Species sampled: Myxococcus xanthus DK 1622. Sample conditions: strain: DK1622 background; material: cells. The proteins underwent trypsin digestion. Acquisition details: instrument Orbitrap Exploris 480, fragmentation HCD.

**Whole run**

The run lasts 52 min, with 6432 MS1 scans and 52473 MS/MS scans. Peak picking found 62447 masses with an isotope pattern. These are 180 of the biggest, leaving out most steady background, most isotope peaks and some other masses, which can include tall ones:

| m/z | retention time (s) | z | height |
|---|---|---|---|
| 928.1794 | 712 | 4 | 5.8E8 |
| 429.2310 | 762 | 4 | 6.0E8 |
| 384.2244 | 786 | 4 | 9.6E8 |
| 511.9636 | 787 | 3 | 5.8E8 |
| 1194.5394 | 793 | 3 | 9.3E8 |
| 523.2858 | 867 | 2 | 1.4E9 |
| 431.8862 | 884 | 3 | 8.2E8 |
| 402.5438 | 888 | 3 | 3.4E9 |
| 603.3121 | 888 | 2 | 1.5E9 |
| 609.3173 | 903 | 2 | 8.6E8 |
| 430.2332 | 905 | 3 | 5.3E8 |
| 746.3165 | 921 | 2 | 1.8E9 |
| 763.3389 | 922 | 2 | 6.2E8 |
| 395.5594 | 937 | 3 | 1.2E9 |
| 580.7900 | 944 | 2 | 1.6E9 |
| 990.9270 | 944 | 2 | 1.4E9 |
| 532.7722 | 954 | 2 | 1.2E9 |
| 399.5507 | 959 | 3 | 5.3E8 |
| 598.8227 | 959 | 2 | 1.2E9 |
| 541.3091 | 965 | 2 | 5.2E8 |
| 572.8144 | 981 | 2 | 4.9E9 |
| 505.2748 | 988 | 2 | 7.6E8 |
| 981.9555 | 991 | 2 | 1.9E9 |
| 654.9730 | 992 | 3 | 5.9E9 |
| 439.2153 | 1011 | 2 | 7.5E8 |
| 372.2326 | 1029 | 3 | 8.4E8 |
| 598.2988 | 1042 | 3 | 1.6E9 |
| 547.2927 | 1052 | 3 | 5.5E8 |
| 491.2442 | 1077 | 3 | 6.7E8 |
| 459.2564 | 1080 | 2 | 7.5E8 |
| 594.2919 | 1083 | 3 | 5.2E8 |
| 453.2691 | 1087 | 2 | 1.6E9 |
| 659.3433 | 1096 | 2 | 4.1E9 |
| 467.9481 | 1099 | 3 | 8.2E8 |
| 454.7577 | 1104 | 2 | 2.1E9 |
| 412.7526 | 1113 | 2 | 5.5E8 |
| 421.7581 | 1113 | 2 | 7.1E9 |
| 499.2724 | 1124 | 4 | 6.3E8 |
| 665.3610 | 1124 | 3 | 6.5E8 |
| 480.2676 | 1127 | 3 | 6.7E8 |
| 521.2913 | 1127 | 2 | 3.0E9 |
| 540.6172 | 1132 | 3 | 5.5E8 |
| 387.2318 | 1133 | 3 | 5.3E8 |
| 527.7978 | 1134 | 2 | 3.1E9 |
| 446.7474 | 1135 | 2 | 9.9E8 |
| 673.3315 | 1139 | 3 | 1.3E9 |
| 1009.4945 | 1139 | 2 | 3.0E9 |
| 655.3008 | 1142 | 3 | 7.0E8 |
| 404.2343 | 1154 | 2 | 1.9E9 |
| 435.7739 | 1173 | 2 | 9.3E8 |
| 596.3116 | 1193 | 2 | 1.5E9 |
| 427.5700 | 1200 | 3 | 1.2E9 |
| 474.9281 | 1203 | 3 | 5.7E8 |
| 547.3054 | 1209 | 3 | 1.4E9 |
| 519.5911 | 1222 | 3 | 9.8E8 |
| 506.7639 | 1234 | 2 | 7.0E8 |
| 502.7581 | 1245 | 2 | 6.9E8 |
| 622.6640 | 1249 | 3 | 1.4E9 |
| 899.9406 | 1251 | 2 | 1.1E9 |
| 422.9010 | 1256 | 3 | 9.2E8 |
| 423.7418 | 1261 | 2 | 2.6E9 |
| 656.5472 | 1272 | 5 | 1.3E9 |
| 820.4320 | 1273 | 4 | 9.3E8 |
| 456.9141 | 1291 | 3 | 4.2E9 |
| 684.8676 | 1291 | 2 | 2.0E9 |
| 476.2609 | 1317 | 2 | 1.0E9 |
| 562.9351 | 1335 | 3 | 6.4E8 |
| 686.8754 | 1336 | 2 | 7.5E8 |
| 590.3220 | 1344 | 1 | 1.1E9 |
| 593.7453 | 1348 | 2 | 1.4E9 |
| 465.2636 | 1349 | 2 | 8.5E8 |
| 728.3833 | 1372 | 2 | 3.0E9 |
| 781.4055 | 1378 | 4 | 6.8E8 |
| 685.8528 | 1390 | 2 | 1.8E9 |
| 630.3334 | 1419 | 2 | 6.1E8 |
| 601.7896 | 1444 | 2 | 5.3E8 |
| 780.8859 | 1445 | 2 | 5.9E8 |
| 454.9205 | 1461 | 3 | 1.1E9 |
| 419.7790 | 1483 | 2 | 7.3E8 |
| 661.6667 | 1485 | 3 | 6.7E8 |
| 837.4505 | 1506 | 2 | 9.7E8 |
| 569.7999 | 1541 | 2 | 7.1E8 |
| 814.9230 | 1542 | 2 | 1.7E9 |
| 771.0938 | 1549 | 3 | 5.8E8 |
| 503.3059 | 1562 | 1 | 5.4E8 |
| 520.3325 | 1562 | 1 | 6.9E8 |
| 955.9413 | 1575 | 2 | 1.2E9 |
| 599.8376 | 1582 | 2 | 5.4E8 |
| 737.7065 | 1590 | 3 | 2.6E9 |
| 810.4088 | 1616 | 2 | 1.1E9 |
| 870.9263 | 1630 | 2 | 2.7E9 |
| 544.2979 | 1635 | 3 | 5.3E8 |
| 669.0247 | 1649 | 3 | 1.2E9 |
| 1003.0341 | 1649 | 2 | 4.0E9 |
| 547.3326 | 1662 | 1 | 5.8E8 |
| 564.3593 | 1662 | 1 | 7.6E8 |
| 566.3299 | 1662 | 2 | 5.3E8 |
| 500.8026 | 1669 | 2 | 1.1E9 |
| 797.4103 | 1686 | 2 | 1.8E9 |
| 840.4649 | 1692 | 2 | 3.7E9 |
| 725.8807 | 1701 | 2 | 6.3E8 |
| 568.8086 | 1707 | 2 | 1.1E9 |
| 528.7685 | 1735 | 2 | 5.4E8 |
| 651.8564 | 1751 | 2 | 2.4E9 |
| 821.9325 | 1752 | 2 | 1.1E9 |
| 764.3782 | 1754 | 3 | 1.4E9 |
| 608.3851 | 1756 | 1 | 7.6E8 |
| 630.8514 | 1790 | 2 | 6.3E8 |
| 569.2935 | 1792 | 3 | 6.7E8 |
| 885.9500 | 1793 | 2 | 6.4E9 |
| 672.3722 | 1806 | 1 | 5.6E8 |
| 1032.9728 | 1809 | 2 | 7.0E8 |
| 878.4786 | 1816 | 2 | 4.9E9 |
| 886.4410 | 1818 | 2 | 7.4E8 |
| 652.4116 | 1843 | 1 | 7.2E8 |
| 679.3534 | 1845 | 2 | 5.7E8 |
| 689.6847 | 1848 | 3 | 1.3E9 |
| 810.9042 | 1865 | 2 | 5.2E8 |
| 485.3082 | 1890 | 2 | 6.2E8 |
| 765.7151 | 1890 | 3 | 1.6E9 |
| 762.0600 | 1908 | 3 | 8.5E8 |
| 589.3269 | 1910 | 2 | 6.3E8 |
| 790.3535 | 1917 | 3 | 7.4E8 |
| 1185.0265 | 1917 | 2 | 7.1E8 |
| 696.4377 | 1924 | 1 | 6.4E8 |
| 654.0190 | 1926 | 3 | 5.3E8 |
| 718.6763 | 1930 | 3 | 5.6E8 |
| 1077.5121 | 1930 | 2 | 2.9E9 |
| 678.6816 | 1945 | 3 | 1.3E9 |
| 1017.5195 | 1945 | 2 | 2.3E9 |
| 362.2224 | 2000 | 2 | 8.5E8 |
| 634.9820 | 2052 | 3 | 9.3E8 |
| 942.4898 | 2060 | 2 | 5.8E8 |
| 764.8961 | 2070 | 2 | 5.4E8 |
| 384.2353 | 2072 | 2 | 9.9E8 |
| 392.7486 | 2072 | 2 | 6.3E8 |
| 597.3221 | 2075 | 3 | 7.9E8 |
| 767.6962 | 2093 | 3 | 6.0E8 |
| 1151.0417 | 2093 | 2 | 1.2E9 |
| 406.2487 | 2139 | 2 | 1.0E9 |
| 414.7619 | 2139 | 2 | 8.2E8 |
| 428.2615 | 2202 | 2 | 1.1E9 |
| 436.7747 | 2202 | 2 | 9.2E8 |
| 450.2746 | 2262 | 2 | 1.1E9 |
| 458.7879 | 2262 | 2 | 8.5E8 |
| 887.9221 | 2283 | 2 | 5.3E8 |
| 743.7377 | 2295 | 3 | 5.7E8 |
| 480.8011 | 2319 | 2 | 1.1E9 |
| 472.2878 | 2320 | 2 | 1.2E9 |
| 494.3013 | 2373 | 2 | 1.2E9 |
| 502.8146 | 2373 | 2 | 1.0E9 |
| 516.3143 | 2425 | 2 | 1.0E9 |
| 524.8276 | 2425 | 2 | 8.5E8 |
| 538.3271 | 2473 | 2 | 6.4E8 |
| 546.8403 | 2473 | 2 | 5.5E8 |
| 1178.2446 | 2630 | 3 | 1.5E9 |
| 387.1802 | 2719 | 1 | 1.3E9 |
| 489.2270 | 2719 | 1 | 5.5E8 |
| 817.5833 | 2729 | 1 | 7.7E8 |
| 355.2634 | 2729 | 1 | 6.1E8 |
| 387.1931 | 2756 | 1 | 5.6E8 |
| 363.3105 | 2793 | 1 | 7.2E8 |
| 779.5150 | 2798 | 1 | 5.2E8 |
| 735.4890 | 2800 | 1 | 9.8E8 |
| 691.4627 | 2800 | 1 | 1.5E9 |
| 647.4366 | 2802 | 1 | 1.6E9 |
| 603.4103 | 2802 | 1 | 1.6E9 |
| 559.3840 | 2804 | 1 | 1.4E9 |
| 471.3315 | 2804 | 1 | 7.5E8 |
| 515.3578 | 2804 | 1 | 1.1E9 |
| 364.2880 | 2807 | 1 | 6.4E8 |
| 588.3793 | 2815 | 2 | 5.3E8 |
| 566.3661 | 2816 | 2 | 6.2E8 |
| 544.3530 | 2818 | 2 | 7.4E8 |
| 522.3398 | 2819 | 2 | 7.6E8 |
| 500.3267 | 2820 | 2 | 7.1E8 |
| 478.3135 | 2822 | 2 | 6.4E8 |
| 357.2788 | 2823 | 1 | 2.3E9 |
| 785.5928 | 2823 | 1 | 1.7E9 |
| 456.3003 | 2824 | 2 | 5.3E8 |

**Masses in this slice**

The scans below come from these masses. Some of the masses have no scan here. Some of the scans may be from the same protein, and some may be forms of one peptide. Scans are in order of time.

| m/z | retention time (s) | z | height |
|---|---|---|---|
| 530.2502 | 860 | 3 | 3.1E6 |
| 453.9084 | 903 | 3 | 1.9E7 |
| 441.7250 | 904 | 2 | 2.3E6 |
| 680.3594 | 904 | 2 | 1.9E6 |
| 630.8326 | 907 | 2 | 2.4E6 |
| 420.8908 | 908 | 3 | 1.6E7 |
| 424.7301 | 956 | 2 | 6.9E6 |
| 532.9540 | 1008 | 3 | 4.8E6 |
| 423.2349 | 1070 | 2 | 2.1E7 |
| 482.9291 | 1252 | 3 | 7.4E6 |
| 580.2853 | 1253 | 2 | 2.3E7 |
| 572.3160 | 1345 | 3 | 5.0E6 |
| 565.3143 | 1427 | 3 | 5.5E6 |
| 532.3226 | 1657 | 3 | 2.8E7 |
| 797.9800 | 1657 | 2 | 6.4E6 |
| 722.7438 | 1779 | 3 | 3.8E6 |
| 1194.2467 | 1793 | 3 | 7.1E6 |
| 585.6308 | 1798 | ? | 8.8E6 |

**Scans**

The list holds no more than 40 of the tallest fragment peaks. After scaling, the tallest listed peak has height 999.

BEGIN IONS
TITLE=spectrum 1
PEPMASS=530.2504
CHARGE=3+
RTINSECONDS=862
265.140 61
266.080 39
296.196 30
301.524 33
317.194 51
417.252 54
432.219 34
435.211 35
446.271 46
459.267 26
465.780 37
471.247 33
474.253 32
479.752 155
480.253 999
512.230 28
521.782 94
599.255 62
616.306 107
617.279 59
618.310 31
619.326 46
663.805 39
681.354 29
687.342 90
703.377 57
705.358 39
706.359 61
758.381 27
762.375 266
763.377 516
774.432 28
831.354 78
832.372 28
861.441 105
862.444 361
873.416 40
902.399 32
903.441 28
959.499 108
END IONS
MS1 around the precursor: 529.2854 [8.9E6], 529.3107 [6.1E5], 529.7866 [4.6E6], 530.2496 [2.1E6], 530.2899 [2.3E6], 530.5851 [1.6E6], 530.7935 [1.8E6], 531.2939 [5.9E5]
Identified fragments: y5^2 (265.140); y3 (317.194); y4 (432.219); b5-H2O (512.230); b6-H2O (599.255); y6 (616.306); y7 (687.342); y8 (758.381); b8 (831.354); y9 (873.416); b9 (902.399)
ID: HGTFSSVDAASPDAAR (99%)
Probably co-isolated: VPVGSGDLASR (2+, m/z 529.28): b3 (296.196); y4 (446.271); y7 (705.358); y8 (762.375); y9 (861.441)

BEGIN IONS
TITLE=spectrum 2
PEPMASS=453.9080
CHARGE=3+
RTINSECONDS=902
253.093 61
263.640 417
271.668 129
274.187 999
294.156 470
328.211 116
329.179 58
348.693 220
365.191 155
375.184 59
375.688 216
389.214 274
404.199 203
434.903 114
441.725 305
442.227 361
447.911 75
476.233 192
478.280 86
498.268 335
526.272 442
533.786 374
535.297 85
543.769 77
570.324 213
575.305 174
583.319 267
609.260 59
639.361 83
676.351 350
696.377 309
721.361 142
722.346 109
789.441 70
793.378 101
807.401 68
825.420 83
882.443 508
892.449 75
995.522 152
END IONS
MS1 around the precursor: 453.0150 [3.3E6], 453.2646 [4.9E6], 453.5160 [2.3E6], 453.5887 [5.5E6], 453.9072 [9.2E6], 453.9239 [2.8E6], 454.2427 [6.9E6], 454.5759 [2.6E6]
Identified fragments: internal HD (253.093); y4^2 (263.640); y2 (274.187); b3 (294.156); y6^2 (348.693); b4 (365.191); y3 (389.214); y12^3 (434.903); y8^2 (441.725); b5 (478.280); y9^2 (498.268); y4 (526.272); y10^2 (533.786); b6 (535.297); b11^2 (543.769); y11^2 (583.319); y5 (639.361); y6 (696.377); b8 (721.361); y7 (825.420); y8 (882.443); y9 (995.522)
ID: GHVALGEGLHDVR (99%)
Probably co-isolated: VGKEGVITVEEAK (3+, m/z 453.59): y4 (476.233); b6 (570.324); y5 (575.305); y6 (676.351)

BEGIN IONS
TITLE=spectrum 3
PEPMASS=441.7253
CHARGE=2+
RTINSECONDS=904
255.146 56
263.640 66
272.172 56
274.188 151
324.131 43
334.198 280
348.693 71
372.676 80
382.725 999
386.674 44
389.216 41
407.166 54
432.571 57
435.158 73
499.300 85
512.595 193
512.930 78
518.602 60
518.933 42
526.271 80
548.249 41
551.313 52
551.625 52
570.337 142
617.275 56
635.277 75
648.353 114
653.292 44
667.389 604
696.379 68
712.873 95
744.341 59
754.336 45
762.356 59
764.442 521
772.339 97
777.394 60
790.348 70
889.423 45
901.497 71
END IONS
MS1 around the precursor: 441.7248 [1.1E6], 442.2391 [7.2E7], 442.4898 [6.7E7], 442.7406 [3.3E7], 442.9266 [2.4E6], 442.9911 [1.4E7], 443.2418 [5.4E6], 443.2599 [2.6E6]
Compared with scan 2, the neutral mass is about 477.27 Da lighter. The two peak together, so the shorter may have broken off the longer in the ion source. Shared peaks include that scan's y2, y3, y4, y4^2, y6 and y6^2.
Identified fragments: y4^2 (263.640); y2 (274.188); y6^2 (348.693); y3 (389.216); y4 (526.271); y6 (696.379)
ID: GEGLHDVR (70%) or something else (30%)

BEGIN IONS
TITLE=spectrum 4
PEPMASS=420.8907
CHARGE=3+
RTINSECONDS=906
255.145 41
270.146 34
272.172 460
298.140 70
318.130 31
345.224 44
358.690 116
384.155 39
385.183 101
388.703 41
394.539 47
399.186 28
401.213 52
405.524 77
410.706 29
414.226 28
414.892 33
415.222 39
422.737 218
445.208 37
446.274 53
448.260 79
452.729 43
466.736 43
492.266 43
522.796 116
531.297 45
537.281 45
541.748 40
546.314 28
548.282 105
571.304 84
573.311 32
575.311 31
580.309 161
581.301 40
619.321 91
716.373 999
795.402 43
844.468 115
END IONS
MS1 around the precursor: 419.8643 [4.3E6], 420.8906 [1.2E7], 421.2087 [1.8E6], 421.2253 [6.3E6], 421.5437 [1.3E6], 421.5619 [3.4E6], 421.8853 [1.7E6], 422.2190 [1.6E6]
Identified fragments: y2-NH3 (255.145); y2 (272.172); b3 (318.130); y6^2 (358.690); b4-H2O (399.186); y3 (401.213); y7-NH3^2 (414.226); prec-H2O^3 (414.892); y7^2 (422.737); internal PAFE (445.208); y9^2 (522.796); y4 (548.282); y10-H2O^2 (571.304); y10^2 (580.309); y5 (619.321); y6 (716.373); y7 (844.468)
ID: TDTVKPAFEPR (99%)

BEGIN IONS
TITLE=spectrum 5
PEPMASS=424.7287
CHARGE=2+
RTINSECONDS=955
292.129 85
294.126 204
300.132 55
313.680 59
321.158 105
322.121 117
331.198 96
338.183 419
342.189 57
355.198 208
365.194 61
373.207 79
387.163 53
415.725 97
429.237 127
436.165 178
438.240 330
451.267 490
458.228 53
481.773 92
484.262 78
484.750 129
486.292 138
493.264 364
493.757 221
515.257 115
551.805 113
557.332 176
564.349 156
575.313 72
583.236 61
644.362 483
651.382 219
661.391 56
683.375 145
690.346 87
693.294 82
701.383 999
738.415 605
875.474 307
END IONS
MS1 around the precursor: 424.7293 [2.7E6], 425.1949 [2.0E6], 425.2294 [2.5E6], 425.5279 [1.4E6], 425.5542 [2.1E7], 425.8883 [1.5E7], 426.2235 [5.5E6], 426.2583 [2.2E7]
Identified fragments: b3 (292.129); y6-H2O^2 (313.680); y7-H2O^2 (342.189); y3-H2O (355.198); y3 (373.207); prec-H2O^2 (415.725); y4 (486.292); y5 (557.332); y6 (644.362); y7-H2O (683.375); y7 (701.383)
ID: FGSALEPK (99%)

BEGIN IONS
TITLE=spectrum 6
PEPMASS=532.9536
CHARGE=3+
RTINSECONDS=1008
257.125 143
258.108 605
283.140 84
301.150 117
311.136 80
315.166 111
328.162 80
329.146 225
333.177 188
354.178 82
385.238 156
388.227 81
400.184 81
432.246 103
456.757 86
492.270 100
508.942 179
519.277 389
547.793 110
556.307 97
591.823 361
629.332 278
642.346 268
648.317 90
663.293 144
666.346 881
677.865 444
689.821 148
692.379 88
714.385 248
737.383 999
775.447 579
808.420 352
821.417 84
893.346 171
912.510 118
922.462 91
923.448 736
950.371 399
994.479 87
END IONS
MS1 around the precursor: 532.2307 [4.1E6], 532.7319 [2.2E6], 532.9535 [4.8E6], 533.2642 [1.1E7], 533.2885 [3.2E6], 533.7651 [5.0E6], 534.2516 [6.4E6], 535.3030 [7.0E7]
Identified fragments: internal TAQ-H2O (283.140); internal TAQ (301.150); y7^2 (388.227); y8^2 (456.757); y9^2 (492.270); y10-NH3^2 (547.793); y10^2 (556.307); y11^2 (591.823); y12^2 (642.346); y13^2 (677.865); y7 (775.447); y8 (912.510)
ID: EIATAQAHPYVVAAR (99%)
Probably co-isolated: AANAAFSVEGK (2+, m/z 532.77): b3 (257.125); b4 (328.162); y3 (333.177); y4 (432.246); y5 (519.277); y6 (666.346); y7 (737.383); y8 (808.420); y9 (922.462)

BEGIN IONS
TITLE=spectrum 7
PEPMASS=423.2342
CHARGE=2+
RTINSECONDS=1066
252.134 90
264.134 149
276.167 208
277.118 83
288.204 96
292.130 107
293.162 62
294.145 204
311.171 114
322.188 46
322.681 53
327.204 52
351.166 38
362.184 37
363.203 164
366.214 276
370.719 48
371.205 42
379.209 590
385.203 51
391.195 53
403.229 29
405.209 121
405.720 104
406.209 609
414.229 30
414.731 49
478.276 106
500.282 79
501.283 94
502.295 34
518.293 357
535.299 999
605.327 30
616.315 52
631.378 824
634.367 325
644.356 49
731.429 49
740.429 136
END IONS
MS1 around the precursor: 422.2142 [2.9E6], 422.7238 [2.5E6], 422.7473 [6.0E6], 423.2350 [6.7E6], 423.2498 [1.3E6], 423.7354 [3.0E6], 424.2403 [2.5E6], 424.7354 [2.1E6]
Identified fragments: b3-H2O (293.162); b3-NH3 (294.145); b3 (311.171); y2 (322.188); b4-NH3 (351.166); y3-NH3 (362.184); y7^2 (366.214); y3 (379.209); prec-H2O^2 (414.229); y4 (478.276); y5 (535.299); y6 (634.367)
ID: NPVGVGFR (99%)

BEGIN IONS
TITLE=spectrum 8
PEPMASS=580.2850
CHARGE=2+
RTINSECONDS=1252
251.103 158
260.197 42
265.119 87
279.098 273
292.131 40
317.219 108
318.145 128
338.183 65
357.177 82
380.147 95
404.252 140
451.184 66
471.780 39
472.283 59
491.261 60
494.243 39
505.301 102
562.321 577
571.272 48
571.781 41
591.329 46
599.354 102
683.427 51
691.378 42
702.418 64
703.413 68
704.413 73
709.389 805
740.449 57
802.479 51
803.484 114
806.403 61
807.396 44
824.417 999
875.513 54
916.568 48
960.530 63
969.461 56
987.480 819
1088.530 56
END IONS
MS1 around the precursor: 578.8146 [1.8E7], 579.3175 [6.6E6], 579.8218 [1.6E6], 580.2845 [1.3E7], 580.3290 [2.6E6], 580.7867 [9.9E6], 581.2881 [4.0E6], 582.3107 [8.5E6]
Identified fragments: internal YD-CO (251.103); y2 (260.197); internal TY (265.119); internal YD (279.098); y3 (317.219); b3-H2O (318.145); internal TYD (380.147); y4 (404.252); b4 (451.184); y9^2 (494.243); y5 (505.301); y6 (562.321); y7-H2O (691.378); y7 (709.389); y8-H2O (806.403); y8-NH3 (807.396); y8 (824.417); y9-H2O (969.461); y9 (987.480); y10 (1088.530)
ID: ATYDFGTSGLK (99%)

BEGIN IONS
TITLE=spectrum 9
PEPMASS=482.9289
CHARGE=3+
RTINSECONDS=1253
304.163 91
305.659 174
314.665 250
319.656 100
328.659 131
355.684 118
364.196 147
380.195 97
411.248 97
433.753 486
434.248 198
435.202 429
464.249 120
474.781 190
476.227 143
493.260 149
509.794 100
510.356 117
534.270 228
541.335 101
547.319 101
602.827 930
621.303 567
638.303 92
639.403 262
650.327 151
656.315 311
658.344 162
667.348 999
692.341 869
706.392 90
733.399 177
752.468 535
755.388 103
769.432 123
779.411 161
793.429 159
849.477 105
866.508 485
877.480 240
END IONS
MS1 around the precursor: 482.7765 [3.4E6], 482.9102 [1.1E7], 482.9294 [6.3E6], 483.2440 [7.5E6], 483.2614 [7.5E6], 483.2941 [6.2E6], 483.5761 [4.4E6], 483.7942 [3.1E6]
Identified fragments: y4 (464.249); y8^2 (509.794); y10^2 (602.827); y5 (650.327); y11-H2O^2 (658.344); y11^2 (667.348)
ID: IEADRVIWTTSR (90%)
Probably co-isolated: QLHNYVASVMER (3+, m/z 482.91): y2 (304.163); y3 (435.202); y4 (534.270); y5 (621.303); b5 (656.315); y6 (692.341); b6 (755.388)

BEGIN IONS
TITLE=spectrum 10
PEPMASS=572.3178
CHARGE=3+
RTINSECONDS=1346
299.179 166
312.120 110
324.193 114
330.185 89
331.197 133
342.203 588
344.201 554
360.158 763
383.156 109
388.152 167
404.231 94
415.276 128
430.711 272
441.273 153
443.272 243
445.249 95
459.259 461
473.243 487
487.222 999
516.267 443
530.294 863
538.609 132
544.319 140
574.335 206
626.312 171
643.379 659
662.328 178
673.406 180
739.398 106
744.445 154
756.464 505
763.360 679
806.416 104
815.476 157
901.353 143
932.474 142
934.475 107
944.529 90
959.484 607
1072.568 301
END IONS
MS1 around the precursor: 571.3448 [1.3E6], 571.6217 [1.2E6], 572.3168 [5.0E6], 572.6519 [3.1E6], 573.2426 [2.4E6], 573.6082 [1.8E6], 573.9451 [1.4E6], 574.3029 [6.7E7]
Identified fragments: y3 (331.197); b8^2 (430.711); b4-NH3 (445.249); y5 (459.259); y6 (530.294); y7 (643.379); y8 (756.464); b7 (763.360); b9 (959.484); b10 (1072.568)
ID: GYLKGDEPVIIAGASPK (90%)

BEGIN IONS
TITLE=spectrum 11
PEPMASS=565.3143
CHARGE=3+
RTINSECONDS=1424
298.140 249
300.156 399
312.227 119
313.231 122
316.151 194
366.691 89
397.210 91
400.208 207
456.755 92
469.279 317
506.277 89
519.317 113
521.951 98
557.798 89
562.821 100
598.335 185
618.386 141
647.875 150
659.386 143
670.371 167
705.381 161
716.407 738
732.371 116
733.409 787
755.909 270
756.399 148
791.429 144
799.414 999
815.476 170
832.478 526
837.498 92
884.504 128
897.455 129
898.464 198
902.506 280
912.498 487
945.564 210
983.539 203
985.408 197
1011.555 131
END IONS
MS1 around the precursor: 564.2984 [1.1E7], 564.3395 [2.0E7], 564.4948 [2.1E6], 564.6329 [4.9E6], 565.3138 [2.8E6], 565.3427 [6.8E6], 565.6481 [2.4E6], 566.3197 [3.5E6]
Identified fragments: y4 (469.279); y8 (897.455)
ID: LATDVALIGHAYPPQK (60%) or something else (40%)

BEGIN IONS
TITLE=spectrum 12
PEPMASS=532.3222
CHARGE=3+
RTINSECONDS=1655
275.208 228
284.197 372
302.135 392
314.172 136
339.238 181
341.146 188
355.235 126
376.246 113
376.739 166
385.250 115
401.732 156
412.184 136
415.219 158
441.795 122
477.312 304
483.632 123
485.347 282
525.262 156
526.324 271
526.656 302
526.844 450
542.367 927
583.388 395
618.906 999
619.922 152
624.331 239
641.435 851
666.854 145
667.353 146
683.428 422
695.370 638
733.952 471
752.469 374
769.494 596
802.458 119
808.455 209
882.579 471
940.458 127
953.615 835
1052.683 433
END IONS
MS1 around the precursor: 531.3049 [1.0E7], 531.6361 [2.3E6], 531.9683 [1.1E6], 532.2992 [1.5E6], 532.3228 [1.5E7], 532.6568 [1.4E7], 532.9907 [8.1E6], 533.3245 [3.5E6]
Identified fragments: y2 (275.208); internal ALV (284.197); internal ATE (302.135); internal EAL (314.172); internal PLK (339.238); b4-H2O (341.146); internal ALVA (355.235); y7-NH3^2 (376.739); y7^2 (385.250); b5-H2O (412.184); internal TEAL (415.219); y8^2 (441.795); y9^2 (477.312); y4 (485.347); prec-H2O^3 (526.324); prec-H2O^3 13C (526.656); y10^2 (526.844); y5 (542.367); y11^2 (583.388); y12^2 (618.906); b7-H2O (624.331); y6 (641.435); y13^2 (683.428); b8-H2O (695.370); y14^2 (733.952); y7-NH3 (752.469); y7 (769.494); b9-H2O (808.455); y8 (882.579); y9 (953.615); y10 (1052.683)
ID: GATEALVALQVGPLKK (99%)

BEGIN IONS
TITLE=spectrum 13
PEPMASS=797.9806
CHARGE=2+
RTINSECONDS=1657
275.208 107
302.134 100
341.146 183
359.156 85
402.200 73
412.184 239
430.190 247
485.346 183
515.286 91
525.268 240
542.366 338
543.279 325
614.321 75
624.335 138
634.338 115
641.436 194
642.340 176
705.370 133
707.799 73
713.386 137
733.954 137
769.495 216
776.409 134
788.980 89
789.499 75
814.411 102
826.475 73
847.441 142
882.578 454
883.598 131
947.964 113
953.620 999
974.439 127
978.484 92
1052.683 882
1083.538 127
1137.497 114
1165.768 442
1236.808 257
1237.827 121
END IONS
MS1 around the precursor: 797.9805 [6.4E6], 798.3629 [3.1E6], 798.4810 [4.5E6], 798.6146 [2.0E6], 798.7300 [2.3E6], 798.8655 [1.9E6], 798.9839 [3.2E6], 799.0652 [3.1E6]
Same neutral mass as scan 12, at another charge and at about the same time. Recurring here: scan 12's y4, y5, y6, y7, y8, y9, y10 and y14^2.
Identified fragments: y2 (275.208); internal ATE (302.134); b4-H2O (341.146); b4 (359.156); a5 (402.200); b5-H2O (412.184); b5 (430.190); y4 (485.346); a6 (515.286); b6-H2O (525.268); y5 (542.366); b6 (543.279); b7-H2O (624.335); y6 (641.436); b7 (642.340); b8 (713.386); y14^2 (733.954); y7 (769.495); prec-H2O^2 (788.980); b9 (826.475); y8 (882.578); y9 (953.620); y10 (1052.683); y11 (1165.768); y12 (1236.808)
ID: GATEALVALQVGPLKK (99%)

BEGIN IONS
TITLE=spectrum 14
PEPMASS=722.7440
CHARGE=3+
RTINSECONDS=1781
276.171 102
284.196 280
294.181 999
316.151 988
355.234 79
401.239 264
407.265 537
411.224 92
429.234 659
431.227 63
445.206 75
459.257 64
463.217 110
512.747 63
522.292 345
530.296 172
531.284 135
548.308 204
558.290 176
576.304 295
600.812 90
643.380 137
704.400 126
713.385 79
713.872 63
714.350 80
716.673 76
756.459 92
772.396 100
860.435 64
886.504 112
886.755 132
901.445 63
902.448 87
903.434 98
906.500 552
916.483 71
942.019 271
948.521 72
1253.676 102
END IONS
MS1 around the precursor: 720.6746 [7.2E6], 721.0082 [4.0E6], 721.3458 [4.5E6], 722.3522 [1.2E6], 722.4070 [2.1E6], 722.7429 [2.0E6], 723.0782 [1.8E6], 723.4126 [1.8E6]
Compared with scan 10, the neutral mass is about 451.28 Da heavier. Recurring here: scan 10's y5, y6, y7 and y8.
Identified fragments: b3 (284.196); b4 (355.234); internal PGYL (431.227); y5 (459.257); y6 (530.296); y7 (643.380); y8 (756.459); y18^2 (906.500); y19^2 (942.019); y13 (1253.676)
ID: GLIAPGYLKGDEPVIIAGASPK (90%)

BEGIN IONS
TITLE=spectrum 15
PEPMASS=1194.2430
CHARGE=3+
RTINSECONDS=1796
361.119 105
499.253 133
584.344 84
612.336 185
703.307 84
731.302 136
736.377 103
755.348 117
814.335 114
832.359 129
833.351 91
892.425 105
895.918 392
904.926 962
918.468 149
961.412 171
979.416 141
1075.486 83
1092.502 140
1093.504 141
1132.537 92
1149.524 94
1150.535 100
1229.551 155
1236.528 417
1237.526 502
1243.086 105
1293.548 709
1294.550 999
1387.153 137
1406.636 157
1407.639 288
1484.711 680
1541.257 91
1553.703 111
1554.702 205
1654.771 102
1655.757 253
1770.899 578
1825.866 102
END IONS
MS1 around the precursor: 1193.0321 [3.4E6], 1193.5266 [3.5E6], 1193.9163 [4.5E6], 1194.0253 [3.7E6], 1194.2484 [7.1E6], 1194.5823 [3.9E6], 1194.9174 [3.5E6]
Identified fragments: b5 (499.253); a6 (584.344); b6 (612.336); y16^2 (892.425); y23^2 (1243.086); y27^2 (1484.711); y28^2 (1541.257)
ID: LAGEQLPVTWGGESWGKPGESSDKYEPESAFIK picked at isotope +1 (60%) or something else (40%)

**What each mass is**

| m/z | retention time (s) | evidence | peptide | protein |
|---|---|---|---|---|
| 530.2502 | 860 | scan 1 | HGTFSSVDAASPDAAR | JmjC domain protein (Q1DDR6) |
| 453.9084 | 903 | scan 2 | GHVALGEGLHDVR | DUF2169 domain-containing protein (Q1CWH8) |
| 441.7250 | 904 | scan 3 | GEGLHDVR (uncertain) | DUF2169 domain-containing protein (Q1CWH8), if the peptide is right |
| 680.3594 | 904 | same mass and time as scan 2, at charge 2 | GHVALGEGLHDVR | DUF2169 domain-containing protein (Q1CWH8) |
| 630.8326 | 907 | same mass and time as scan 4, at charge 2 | TDTVKPAFEPR | DUF2169 domain-containing protein (Q1CWH8) |
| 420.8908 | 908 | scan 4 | TDTVKPAFEPR | DUF2169 domain-containing protein (Q1CWH8) |
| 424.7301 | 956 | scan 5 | FGSALEPK | Uncharacterized protein (Q1CZ58) |
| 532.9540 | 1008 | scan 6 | EIATAQAHPYVVAAR | JmjC domain protein (Q1DDR6) |
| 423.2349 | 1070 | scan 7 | NPVGVGFR | DUF2169 domain-containing protein (Q1CWH8) |
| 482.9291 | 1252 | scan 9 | IEADRVIWTTSR | Uncharacterized protein (Q1CZ58) |
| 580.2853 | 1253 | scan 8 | ATYDFGTSGLK | DUF2169 domain-containing protein (Q1CWH8) |
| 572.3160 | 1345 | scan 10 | GYLKGDEPVIIAGASPK | DUF2169 domain-containing protein (Q1CWH8) |
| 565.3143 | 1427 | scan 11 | LATDVALIGHAYPPQK (uncertain) | DUF2169 domain-containing protein (Q1CWH8), if the peptide is right |
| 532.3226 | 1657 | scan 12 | GATEALVALQVGPLKK | DUF2169 domain-containing protein (Q1CWH8) |
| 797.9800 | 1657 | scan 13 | GATEALVALQVGPLKK | DUF2169 domain-containing protein (Q1CWH8) |
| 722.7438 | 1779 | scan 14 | GLIAPGYLKGDEPVIIAGASPK | DUF2169 domain-containing protein (Q1CWH8) |
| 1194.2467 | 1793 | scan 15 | LAGEQLPVTWGGESWGKPGESSDKYEPESAFIK picked at isotope +1 (uncertain) | DUF2169 domain-containing protein (Q1CWH8), if the peptide is right |
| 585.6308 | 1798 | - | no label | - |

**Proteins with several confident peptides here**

- Scans 1 and 6: 2 peptides of JmjC domain protein (MXAN_0946, Q1DDR6). These scans cover residues 46-60 and 263-278 of its 335 residues.
- Scans 2, 4, 7, 8, 10, 12, 13 and 14: 7 peptides of DUF2169 domain-containing protein (MXAN_7132, Q1CWH8). These scans cover residues 45-55, 105-120, 162-180, 259-280 and 329-341 of its 356 residues. Scans 3, 11 and 15 may belong here too.
- Scans 5 and 9: 2 peptides of Uncharacterized protein (MXAN_6184, Q1CZ58). These scans cover residues 280-299 of its 316 residues.